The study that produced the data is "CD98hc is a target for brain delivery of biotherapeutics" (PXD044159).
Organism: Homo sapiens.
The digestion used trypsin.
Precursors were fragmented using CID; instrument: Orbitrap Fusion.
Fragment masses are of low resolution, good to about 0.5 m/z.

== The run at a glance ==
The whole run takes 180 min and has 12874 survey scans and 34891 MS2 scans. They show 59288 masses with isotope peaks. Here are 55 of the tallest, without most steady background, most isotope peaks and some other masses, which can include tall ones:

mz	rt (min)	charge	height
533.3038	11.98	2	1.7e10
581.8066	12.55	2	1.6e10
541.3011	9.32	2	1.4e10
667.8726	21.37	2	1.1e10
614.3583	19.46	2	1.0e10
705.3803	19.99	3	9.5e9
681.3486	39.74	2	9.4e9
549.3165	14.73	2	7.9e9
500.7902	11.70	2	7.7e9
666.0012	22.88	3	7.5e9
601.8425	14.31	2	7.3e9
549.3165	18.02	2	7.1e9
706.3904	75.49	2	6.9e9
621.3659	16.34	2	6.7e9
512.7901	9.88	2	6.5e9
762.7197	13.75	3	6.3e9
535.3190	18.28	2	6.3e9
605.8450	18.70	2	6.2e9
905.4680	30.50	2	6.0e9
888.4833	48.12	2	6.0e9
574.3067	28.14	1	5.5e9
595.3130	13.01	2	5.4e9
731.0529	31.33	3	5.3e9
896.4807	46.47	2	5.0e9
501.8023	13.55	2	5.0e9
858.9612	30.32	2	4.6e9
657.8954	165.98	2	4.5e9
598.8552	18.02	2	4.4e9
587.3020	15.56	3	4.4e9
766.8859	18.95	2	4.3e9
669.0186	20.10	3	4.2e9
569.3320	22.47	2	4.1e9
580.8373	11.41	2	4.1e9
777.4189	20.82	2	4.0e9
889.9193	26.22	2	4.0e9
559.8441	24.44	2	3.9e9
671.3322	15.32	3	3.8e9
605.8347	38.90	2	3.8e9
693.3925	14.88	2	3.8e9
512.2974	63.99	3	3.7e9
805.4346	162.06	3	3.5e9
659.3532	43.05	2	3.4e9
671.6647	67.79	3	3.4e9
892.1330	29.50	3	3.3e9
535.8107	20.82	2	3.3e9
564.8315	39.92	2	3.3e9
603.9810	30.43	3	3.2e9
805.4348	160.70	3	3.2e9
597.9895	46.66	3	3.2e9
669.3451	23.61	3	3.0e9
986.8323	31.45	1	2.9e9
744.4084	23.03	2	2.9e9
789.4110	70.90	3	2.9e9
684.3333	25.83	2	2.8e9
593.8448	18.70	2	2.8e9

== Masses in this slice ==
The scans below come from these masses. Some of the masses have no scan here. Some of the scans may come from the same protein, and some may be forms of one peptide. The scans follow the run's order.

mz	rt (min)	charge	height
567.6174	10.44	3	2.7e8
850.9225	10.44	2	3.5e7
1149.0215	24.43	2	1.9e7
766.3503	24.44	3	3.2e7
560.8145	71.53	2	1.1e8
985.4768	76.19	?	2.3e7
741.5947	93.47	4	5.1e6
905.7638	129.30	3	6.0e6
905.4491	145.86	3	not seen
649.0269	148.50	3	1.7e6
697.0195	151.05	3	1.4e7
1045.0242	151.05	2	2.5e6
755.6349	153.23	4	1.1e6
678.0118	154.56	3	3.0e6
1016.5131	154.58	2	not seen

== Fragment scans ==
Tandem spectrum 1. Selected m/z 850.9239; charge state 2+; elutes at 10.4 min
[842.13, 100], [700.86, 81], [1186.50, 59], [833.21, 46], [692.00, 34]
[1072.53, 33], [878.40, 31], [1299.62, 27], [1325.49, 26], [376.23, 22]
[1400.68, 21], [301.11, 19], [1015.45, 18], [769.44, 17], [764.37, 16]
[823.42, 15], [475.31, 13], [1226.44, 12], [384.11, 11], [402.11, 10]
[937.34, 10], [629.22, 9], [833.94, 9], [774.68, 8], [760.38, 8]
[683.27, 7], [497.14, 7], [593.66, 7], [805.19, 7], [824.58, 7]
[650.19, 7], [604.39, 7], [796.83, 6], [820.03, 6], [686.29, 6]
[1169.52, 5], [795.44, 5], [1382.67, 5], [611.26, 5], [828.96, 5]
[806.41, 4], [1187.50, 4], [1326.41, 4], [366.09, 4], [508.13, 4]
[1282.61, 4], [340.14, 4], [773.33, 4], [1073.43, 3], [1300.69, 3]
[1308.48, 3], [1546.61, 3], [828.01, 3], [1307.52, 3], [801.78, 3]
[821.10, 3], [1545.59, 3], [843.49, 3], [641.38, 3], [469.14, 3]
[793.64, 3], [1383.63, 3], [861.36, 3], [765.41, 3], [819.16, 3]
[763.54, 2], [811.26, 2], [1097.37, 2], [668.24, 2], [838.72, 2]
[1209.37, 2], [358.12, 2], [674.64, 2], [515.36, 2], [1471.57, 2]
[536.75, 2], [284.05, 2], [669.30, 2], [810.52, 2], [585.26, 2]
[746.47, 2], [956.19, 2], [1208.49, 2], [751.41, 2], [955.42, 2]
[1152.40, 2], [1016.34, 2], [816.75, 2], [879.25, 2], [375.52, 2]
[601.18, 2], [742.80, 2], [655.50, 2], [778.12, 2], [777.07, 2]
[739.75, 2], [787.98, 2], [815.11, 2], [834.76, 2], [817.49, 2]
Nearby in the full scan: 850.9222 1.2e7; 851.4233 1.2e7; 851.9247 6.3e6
Labelled peaks: 842.13 is parent-18^2+; 700.86 is y10^2+; 1186.50 is y8; 692.00 is y10-18^2+; 1072.53 is y7; 878.40 is y5; 1299.62 is y9; 1325.49 is b11; 376.23 is y1; 1400.68 is y10; 301.11 is b2; 1015.45 is y6; 769.44 is y11^2+; 764.37 is y4; 823.42 is b7; 475.31 is y2; 1226.44 is b10; 384.11 is b3-18; 402.11 is b3; 937.34 is b8; 629.22 is b5; 760.38 is y11-18^2+; 497.14 is b4-18; 824.58 is b7 M+1; 604.39 is y3; 686.29 is b6; 1169.52 is y8-17; 1382.67 is y10-18; 611.26 is b5-18; 1187.50 is y8 M+1; 1326.41 is b11 M+1; 1282.61 is y9-17; 1073.43 is y7 M+1; 1300.69 is y9 M+1; 1308.48 is b11-17; 1307.52 is b11-18; 861.36 is y5-17; 765.41 is y4 M+1; 1097.37 is b9; 668.24 is b6-18; 1209.37 is b10-17; 358.12 is y1-18; 515.36 is b4; 536.75 is y7^2+; 1016.34 is y6 M+1; 879.25 is y5 M+1
Possible sequences:
- YHTINGHNC(+57.02)EVK(+229.16) (very high)
Source protein: Heterogeneous nuclear ribonucleoprotein A3 (HNRNPA3, P51991)

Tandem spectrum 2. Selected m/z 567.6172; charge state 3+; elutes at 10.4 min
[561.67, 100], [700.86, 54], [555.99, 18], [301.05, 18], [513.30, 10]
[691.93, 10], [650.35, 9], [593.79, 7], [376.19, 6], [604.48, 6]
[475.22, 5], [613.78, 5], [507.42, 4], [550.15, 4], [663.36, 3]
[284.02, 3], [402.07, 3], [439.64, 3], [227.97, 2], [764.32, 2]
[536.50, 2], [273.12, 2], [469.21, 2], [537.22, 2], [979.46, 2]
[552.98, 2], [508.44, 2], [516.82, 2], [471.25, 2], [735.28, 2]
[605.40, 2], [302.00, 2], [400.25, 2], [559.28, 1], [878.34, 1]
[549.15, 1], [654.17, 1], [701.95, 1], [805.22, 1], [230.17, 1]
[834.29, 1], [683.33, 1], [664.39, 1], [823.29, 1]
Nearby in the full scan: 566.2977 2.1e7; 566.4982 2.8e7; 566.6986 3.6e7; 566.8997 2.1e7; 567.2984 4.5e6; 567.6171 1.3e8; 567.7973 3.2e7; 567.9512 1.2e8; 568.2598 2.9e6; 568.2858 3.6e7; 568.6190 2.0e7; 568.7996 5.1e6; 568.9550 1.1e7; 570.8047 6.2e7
The same neutral mass as scan 1, at another charge and at about the same time. The peaks in common include scan 1's b2, b3, b7, y1, y2, y4 and y10^2+.
Labelled peaks: 561.67 is parent-18^3+; 700.86 is y10^2+; 301.05 is b2; 513.30 is y11^3+; 691.93 is y10-18^2+; 650.35 is y9^2+; 593.79 is y8^2+; 376.19 is y1; 475.22 is y2; 613.78 is b10^2+; 663.36 is b11^2+; 284.02 is b2-17; 402.07 is b3; 439.64 is y5^2+; 764.32 is y4; 273.12 is a2; 823.29 is b7
Possible sequences:
- YHTINGHNC(+57.02)EVK(+229.16) (very high)
Source protein: Heterogeneous nuclear ribonucleoprotein A3 (HNRNPA3, P51991)

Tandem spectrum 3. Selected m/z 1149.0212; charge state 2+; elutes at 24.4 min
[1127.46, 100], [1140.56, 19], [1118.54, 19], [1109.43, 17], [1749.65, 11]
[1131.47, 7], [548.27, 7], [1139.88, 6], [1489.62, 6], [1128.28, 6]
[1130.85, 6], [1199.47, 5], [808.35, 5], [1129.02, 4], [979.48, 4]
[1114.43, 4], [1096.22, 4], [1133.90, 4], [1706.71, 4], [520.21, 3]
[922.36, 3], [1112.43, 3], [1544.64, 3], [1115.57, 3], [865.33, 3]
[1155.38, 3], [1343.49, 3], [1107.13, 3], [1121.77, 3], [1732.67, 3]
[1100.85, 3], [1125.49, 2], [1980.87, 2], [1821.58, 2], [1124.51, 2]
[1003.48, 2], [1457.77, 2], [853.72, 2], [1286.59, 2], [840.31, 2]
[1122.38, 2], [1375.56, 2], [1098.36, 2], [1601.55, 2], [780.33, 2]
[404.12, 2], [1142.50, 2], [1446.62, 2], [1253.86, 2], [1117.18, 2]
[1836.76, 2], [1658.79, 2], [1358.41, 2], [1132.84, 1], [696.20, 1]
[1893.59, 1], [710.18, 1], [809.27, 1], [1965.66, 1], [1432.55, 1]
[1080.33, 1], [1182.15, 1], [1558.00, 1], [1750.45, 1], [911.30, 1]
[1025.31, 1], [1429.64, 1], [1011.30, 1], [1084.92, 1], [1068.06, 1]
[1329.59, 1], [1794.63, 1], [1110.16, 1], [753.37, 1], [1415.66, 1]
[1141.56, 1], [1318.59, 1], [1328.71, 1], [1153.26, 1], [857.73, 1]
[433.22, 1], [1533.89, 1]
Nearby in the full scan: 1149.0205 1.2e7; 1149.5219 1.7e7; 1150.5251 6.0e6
Labelled peaks: 1749.65 is y19; 548.27 is b4; 1139.88 is parent-18^2+; 1489.62 is y17; 1199.47 is b11; 808.35 is b6; 979.48 is b9; 1114.43 is a10; 520.21 is a4; 922.36 is b8; 1544.64 is b16; 865.33 is b7; 1155.38 is y13; 1343.49 is b13; 1732.67 is y19-17; 1125.49 is b10-17; 1980.87 is y22; 1124.51 is b10-18; 1457.77 is b15; 1286.59 is b12; 840.31 is y8; 809.27 is b6 M+1
Possible sequences:
- (+229.16)-SSGSPYGGGYGSGGGSGGYGSR(+0.98)R (high)
- (+229.16)-SSGSPYGGGYGSGGGSGGYGSRR(+0.98) (very low)
The site of the modification is ambiguous.
Source protein: Heterogeneous nuclear ribonucleoprotein A3 (HNRNPA3, P51991)

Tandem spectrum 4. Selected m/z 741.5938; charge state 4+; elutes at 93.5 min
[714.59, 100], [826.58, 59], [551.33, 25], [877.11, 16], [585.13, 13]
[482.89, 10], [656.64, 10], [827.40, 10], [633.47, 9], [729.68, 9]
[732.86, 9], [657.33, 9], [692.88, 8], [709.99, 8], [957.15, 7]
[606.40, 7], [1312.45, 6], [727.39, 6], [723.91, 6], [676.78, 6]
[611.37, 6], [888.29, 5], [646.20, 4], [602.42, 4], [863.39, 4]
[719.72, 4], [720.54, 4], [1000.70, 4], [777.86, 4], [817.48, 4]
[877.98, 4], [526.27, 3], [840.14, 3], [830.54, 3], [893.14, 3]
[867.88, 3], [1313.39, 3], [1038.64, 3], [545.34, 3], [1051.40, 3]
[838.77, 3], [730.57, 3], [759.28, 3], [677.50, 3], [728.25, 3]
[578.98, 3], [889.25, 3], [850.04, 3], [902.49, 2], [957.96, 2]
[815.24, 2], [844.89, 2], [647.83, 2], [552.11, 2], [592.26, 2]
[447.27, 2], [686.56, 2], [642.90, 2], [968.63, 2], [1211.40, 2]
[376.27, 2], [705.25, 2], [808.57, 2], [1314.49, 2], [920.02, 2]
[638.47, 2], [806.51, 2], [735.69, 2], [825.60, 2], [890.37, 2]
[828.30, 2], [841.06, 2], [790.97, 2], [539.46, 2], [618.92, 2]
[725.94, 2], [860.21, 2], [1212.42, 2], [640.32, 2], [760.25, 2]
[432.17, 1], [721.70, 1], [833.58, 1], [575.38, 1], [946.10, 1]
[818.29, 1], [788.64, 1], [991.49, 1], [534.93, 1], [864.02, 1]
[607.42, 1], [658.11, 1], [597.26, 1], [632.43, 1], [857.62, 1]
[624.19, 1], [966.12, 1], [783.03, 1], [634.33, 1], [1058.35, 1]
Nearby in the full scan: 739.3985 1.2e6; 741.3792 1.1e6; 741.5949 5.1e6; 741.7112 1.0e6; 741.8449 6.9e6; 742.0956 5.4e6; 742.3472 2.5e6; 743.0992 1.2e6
Labelled peaks: 826.58 is y13^2+; 551.33 is y13^3+; 877.11 is y14^2+; 585.13 is y14^3+; 482.89 is y6^2+; 656.64 is b10^2+; 633.47 is y9^2+; 729.68 is y17-18^3+; 692.88 is y16^3+; 957.15 is y15^2+; 1312.45 is b10; 727.39 is y11^2+; 888.29 is b7; 777.86 is y12^2+; 1313.39 is b10 M+1; 1038.64 is y16^2+; 1051.40 is b8; 759.28 is b6; 889.25 is b7 M+1; 850.04 is b14^2+; 447.27 is y2; 1211.40 is b9; 1212.42 is b9 M+1; 760.25 is b6 M+1
Possible sequences:
- MHYPMVEYC(+57.02)TPTTSGEDVRDFAK(+229.16) (very high)
Source protein: Dystrophin (DMD, P11532)

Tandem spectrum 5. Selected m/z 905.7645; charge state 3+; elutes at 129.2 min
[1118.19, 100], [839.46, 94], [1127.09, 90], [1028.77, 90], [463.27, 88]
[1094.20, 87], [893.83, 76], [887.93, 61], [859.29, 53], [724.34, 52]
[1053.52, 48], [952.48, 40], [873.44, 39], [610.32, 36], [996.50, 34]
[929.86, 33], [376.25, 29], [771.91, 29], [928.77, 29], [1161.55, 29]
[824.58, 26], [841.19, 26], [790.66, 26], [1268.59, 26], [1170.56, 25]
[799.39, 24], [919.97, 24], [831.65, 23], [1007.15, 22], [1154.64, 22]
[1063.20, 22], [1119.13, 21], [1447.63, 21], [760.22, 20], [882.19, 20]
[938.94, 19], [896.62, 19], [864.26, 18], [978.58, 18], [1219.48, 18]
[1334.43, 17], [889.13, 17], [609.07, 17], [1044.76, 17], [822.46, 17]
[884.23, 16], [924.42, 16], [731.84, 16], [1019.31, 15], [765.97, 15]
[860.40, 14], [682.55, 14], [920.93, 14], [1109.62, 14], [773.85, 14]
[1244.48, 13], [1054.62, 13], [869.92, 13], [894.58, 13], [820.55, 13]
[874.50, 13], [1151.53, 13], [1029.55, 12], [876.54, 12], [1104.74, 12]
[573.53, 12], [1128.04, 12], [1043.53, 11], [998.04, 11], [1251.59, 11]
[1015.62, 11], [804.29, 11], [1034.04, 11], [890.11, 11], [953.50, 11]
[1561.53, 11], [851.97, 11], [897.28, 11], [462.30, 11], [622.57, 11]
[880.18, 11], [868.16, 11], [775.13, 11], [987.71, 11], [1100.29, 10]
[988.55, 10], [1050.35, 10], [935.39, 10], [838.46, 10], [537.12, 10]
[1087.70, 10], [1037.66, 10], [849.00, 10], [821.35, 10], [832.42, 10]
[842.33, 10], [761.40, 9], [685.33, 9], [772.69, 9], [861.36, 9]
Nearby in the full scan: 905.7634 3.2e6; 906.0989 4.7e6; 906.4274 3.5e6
Labelled peaks: 839.46 is y5; 1127.09 is b19^2+; 463.27 is y2; 859.29 is b7; 724.34 is y4; 1053.52 is y7; 952.48 is y6; 873.44 is b15-18^2+; 610.32 is y3; 996.50 is b17^2+; 929.86 is b16-18^2+; 376.25 is y1; 1161.55 is b20-18^2+; 1268.59 is y9; 1170.56 is b20^2+; 799.39 is y12^2+; 1154.64 is y8; 1447.63 is b12; 760.22 is b6; 938.94 is b16^2+; 978.58 is y15^2+; 1219.48 is b10; 1334.43 is b11; 1019.31 is b8; 860.40 is b7 M+1; 1054.62 is y7 M+1; 1251.59 is y9-17; 953.50 is y6 M+1; 1561.53 is b13; 849.00 is y13^2+; 761.40 is b6 M+1
Possible sequences:
- EHDSYQVC(+57.02)VTDLNTTLDNFSK(+229.16) (very high)
Source protein: Nesprin-2 (SYNE2, Q8WXH0)

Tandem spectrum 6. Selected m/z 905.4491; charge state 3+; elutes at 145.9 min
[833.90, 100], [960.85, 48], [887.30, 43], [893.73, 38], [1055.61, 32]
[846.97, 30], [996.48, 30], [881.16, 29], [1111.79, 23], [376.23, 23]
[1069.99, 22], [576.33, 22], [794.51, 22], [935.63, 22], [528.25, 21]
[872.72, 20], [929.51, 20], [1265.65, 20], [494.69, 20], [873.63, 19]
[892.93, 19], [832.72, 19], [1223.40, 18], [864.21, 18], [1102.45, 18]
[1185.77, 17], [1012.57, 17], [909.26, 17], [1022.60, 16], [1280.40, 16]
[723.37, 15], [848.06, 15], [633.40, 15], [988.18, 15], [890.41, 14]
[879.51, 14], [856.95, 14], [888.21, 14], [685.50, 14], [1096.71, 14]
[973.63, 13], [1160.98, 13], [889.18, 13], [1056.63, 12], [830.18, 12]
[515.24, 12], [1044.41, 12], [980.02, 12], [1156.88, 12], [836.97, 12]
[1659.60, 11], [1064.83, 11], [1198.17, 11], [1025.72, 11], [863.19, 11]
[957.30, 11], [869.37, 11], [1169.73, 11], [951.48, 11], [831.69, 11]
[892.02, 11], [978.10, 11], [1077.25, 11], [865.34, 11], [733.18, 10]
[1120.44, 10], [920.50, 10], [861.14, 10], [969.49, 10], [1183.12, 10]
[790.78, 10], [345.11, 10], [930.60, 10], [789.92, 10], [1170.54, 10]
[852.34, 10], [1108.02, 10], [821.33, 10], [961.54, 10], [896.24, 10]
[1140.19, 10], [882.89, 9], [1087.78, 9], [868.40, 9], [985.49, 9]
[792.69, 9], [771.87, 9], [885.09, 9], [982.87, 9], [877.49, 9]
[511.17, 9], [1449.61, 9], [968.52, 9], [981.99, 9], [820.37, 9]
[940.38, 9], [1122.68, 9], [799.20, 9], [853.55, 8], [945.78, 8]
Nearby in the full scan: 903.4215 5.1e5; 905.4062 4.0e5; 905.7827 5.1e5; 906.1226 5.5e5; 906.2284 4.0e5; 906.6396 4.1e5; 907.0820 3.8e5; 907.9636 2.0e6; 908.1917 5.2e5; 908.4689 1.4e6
Labelled peaks: 960.85 is b15^2+; 846.97 is b13^2+; 996.48 is b16^2+; 376.23 is y1; 1069.99 is b17^2+; 576.33 is y3; 794.51 is y5; 494.69 is b7^2+; 864.21 is y13^2+; 1185.77 is y19^2+; 1022.60 is y7; 723.37 is y4; 345.11 is b1
Possible sequences:
- (+229.16)-DAERGDDTSC(+57.02)ENLLDAFSIK(+229.16) (very high)
Source protein: Nesprin-2 (SYNE2, Q8WXH0)

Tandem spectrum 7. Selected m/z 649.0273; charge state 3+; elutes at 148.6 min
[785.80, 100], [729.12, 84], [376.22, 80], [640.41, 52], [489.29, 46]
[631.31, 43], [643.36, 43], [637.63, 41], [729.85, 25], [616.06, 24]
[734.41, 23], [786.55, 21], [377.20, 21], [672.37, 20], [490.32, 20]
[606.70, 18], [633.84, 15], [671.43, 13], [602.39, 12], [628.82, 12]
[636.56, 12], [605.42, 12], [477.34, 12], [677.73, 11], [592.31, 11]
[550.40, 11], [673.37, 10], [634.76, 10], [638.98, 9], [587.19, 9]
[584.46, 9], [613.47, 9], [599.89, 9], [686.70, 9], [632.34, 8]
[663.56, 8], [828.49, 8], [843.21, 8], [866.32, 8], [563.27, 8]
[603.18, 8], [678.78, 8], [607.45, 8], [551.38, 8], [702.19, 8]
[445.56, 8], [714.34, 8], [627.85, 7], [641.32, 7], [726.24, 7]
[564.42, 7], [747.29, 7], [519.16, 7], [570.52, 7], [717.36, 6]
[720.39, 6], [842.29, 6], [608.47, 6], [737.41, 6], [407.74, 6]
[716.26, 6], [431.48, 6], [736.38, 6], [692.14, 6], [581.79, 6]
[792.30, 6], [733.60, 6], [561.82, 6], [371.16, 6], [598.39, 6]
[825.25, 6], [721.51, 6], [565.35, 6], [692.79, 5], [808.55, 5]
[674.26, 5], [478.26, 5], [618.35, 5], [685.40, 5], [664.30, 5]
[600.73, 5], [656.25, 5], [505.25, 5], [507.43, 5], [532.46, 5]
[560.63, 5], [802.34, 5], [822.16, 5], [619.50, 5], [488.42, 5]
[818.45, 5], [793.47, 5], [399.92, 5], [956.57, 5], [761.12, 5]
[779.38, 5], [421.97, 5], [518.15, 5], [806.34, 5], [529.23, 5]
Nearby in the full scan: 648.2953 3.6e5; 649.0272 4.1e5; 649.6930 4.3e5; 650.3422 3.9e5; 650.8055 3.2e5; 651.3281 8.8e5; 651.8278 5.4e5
Labelled peaks: 785.80 is b12^2+; 729.12 is b11^2+; 376.22 is y1; 489.29 is y2; 643.36 is parent-18^3+; 729.85 is y11^2+; 377.20 is y1 M+1; 672.37 is b10^2+; 490.32 is y2 M+1; 602.39 is y3; 636.56 is y10^2+; 584.46 is y3-18; 818.45 is y5
Possible sequences:
- (+229.16)-EEWPALGDSEILK(+229.16) (very high)
Source protein: Dystrophin (DMD, P11532)

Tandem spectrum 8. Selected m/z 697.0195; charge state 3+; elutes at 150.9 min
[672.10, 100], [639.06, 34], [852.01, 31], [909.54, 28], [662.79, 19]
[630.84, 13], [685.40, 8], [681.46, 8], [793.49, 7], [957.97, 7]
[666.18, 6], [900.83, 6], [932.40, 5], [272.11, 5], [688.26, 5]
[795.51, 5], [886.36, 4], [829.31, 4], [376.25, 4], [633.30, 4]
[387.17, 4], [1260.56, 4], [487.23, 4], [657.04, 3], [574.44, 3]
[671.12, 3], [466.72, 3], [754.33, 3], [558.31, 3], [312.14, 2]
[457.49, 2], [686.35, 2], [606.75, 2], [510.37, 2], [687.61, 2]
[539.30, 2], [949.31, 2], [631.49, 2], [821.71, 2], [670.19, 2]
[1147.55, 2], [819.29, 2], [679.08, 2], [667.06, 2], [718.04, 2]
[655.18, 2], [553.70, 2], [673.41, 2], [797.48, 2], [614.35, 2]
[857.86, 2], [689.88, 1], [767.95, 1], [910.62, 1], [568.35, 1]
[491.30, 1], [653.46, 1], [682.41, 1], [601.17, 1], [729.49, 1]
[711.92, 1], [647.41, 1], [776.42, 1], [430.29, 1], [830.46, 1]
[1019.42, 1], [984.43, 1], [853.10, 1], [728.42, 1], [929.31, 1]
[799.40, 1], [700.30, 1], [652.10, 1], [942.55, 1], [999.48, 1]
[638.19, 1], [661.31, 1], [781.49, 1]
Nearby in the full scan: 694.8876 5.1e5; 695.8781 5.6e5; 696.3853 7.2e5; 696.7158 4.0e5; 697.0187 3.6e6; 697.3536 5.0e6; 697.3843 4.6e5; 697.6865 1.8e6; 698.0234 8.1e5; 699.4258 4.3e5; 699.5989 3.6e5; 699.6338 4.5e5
Labelled peaks: 672.10 is b11-18^2+ or b17^3+; 852.01 is b14^2+; 909.54 is b15^2+; 630.84 is b10^2+; 681.46 is b11^2+; 957.97 is b16^2+; 932.40 is b7; 272.11 is y3; 795.51 is b13^2+; 829.31 is y8; 387.17 is y4; 1260.56 is b10; 574.44 is b9^2+; 1147.55 is b9; 830.46 is y8 M+1
Possible sequences:
- (+229.16)-AC(+57.02)ADATLSQITNNIDPVG (high)
Source protein: Guanine nucleotide-binding protein G(I)/G(S)/G(T) subunit beta-1 (GNB1, P62873)

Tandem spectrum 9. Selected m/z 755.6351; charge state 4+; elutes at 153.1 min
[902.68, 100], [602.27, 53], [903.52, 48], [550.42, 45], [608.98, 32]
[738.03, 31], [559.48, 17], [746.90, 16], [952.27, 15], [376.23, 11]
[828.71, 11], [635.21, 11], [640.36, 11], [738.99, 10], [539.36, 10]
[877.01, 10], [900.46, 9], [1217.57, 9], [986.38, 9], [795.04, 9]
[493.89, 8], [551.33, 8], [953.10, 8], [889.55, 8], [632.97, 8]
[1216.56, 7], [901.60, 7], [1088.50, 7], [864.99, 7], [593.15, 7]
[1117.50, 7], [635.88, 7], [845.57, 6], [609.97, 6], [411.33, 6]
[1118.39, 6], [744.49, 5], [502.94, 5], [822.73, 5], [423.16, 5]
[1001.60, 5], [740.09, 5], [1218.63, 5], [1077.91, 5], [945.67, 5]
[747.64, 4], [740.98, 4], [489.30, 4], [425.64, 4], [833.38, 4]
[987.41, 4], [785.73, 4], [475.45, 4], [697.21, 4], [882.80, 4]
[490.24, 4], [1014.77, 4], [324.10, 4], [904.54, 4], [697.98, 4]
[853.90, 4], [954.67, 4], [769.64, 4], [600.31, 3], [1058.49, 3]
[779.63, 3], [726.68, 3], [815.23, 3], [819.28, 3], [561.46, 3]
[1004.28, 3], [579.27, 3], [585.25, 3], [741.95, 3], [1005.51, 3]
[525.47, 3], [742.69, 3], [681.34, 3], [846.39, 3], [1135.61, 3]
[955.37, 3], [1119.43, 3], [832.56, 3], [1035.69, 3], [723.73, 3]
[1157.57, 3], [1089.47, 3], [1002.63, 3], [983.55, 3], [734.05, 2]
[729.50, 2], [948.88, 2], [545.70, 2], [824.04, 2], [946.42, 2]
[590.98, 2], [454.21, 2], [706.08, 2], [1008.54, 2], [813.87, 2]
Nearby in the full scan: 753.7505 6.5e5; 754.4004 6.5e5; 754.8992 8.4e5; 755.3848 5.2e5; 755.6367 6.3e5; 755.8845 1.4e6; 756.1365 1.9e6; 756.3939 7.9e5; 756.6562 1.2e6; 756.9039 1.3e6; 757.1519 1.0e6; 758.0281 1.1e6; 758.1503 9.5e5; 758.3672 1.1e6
Labelled peaks: 902.68 is y13^2+; 602.27 is y13^3+; 608.98 is b8^2+ or b3; 559.48 is b7^2+; 952.27 is y14^2+; 376.23 is y1; 635.21 is y14^3+; 986.38 is b6-18 or b15^2+; 1216.56 is b8; 1117.50 is b7; 1118.39 is b7 M+1
Possible sequences:
- (+229.16)-YSEMYTIVPAEIESQVEEC(+57.02)RK(+229.16) (very high)
Source protein: Nesprin-2 (SYNE2, Q8WXH0)

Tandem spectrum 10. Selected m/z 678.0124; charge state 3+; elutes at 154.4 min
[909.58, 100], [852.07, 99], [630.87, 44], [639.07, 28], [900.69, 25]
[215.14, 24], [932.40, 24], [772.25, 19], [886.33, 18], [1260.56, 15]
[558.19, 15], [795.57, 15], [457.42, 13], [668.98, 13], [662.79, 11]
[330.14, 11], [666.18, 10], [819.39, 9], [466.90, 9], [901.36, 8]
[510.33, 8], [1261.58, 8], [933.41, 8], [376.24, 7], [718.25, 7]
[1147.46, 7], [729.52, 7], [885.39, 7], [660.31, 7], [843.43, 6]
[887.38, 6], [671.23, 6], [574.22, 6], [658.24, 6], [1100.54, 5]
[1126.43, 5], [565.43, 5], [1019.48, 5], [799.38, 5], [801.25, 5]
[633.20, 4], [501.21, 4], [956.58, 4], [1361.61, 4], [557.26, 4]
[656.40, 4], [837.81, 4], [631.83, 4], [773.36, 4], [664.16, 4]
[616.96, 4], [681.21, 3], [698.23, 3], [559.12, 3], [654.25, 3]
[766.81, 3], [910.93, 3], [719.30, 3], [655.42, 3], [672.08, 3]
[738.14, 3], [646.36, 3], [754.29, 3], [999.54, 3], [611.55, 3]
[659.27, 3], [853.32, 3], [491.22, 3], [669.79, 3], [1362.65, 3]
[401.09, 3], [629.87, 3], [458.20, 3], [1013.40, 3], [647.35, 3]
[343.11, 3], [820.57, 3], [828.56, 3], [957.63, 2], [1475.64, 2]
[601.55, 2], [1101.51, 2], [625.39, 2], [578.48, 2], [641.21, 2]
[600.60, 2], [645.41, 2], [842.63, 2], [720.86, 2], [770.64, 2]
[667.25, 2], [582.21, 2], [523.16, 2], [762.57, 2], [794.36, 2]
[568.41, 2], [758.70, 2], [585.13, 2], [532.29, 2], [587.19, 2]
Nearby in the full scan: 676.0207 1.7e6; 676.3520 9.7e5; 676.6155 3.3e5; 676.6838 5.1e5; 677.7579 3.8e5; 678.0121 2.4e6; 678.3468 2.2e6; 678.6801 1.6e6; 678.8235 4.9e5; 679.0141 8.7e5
Relative to scan 8, the neutral mass is about 57.02 Da lighter. Recurring here: scan 8's b7, b9, b9^2+, b10, b10^2+, b13^2+, b14^2+ and b15^2+. Shifted by that mass: scan 8's y3 to 215.14 (y2 here), y4 to 330.14 (y3 here), y8 to 772.25 (y7 here).
Labelled peaks: 909.58 is b15^2+; 852.07 is b14^2+; 630.87 is b10^2+; 215.14 is y2; 932.40 is b7; 772.25 is y7; 1260.56 is b10; 795.57 is b13^2+; 330.14 is y3; 819.39 is b6; 466.90 is b7^2+; 1261.58 is b10 M+1; 933.41 is b7 M+1; 718.25 is b5; 1147.46 is b9; 885.39 is y8; 671.23 is y6; 574.22 is b9^2+; 1100.54 is y10; 1019.48 is b8; 1361.61 is b11; 557.26 is y5; 773.36 is y7 M+1; 654.25 is y6-17; 719.30 is b5 M+1; 672.08 is y6 M+1; 754.29 is y7-18; 1362.65 is b11 M+1; 1013.40 is y9; 820.57 is b6 M+1; 1475.64 is b12; 1101.51 is y10 M+1; 532.29 is b3
Possible sequences:
- (+229.16)-AC(+57.02)ADATLSQITNNIDPV (very high)
Source protein: Guanine nucleotide-binding protein G(I)/G(S)/G(T) subunit beta-1 (GNB1, P62873)

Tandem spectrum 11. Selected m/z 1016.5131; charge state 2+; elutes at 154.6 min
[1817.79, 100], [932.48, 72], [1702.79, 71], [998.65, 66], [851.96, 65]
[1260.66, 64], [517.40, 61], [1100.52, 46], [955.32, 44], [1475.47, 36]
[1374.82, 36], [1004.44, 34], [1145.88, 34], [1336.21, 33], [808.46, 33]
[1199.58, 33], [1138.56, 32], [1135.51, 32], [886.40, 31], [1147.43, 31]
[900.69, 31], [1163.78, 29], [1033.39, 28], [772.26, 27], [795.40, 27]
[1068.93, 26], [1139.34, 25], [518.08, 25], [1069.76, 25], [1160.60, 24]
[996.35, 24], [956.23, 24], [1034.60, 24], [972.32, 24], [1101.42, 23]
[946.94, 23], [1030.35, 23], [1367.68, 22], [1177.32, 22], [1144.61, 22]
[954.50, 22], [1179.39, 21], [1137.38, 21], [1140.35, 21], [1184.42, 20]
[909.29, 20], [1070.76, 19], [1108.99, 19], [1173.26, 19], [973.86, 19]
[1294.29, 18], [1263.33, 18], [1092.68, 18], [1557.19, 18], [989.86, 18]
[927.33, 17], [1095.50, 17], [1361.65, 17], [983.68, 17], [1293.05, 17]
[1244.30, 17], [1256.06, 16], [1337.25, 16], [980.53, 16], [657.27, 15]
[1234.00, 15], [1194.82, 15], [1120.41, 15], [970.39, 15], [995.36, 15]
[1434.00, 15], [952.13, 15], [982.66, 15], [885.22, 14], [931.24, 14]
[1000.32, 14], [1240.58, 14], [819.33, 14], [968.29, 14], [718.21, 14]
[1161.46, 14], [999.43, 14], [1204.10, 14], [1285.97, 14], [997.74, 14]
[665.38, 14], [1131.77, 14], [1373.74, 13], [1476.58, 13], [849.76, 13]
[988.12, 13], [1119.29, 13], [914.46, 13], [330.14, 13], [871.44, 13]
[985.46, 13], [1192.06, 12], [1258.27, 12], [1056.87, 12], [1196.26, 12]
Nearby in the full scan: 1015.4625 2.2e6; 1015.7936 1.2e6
Same neutral mass as scan 10, in a different charge state and at about the same time. Recurring here: that scan's b9, b10, b11, b12, y3, y7, y8 and y10.
Labelled peaks: 1817.79 is b15; 932.48 is b7; 1702.79 is b14; 1260.66 is b10; 1100.52 is y10; 1475.47 is b12; 1147.43 is b9; 772.26 is y7; 1101.42 is y10 M+1; 1367.68 is y13-18; 1361.65 is b11; 885.22 is y8; 819.33 is b6; 718.21 is b5; 1476.58 is b12 M+1; 914.46 is b7-18; 330.14 is y3
Possible sequences:
- (+229.16)-AC(+57.02)ADATLSQITNNIDPV (very high)
Source protein: Guanine nucleotide-binding protein G(I)/G(S)/G(T) subunit beta-1 (GNB1, P62873)

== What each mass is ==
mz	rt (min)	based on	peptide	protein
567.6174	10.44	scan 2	YHTINGHNC(+57.02)EVK(+229.16)	HNRNPA3
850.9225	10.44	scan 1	YHTINGHNC(+57.02)EVK(+229.16)	HNRNPA3
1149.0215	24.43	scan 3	(+229.16)-SSGSPYGGGYGSGGGSGGYGSR(+0.98)R (site uncertain)	HNRNPA3
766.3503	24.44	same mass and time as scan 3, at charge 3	(+229.16)-SSGSPYGGGYGSGGGSGGYGSR(+0.98)R (site uncertain)	HNRNPA3
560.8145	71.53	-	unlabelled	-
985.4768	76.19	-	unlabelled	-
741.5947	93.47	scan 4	MHYPMVEYC(+57.02)TPTTSGEDVRDFAK(+229.16)	DMD
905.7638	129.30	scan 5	EHDSYQVC(+57.02)VTDLNTTLDNFSK(+229.16)	SYNE2
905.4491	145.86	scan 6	(+229.16)-DAERGDDTSC(+57.02)ENLLDAFSIK(+229.16)	SYNE2
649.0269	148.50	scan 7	(+229.16)-EEWPALGDSEILK(+229.16)	DMD
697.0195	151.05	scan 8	(+229.16)-AC(+57.02)ADATLSQITNNIDPVG	GNB1
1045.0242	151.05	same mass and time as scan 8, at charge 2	(+229.16)-AC(+57.02)ADATLSQITNNIDPVG	GNB1
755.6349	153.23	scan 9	(+229.16)-YSEMYTIVPAEIESQVEEC(+57.02)RK(+229.16)	SYNE2
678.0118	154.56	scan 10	(+229.16)-AC(+57.02)ADATLSQITNNIDPV	GNB1
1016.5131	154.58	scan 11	(+229.16)-AC(+57.02)ADATLSQITNNIDPV	GNB1

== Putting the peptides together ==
- Scans 1, 2 and 3: 2 peptides of Heterogeneous nuclear ribonucleoprotein A3 (HNRNPA3, P51991). These scans cover residues 188-199 and 355-377 of its 378 residues.
- Scans 4 and 7: 2 peptides of Dystrophin (DMD, P11532). These scans cover residues 1073-1085 and 3352-3374 of its 3685 residues.
- Scans 5, 6 and 9: 3 peptides of Nesprin-2 (SYNE2, Q8WXH0). These scans cover residues 1390-1409, 2250-2270 and 3646-3666 of its 6885 residues.
- Scans 8, 10 and 11: 2 peptides of Guanine nucleotide-binding protein G(I)/G(S)/G(T) subunit beta-1 (GNB1, P62873). These scans cover residues 24-41 of its 340 residues.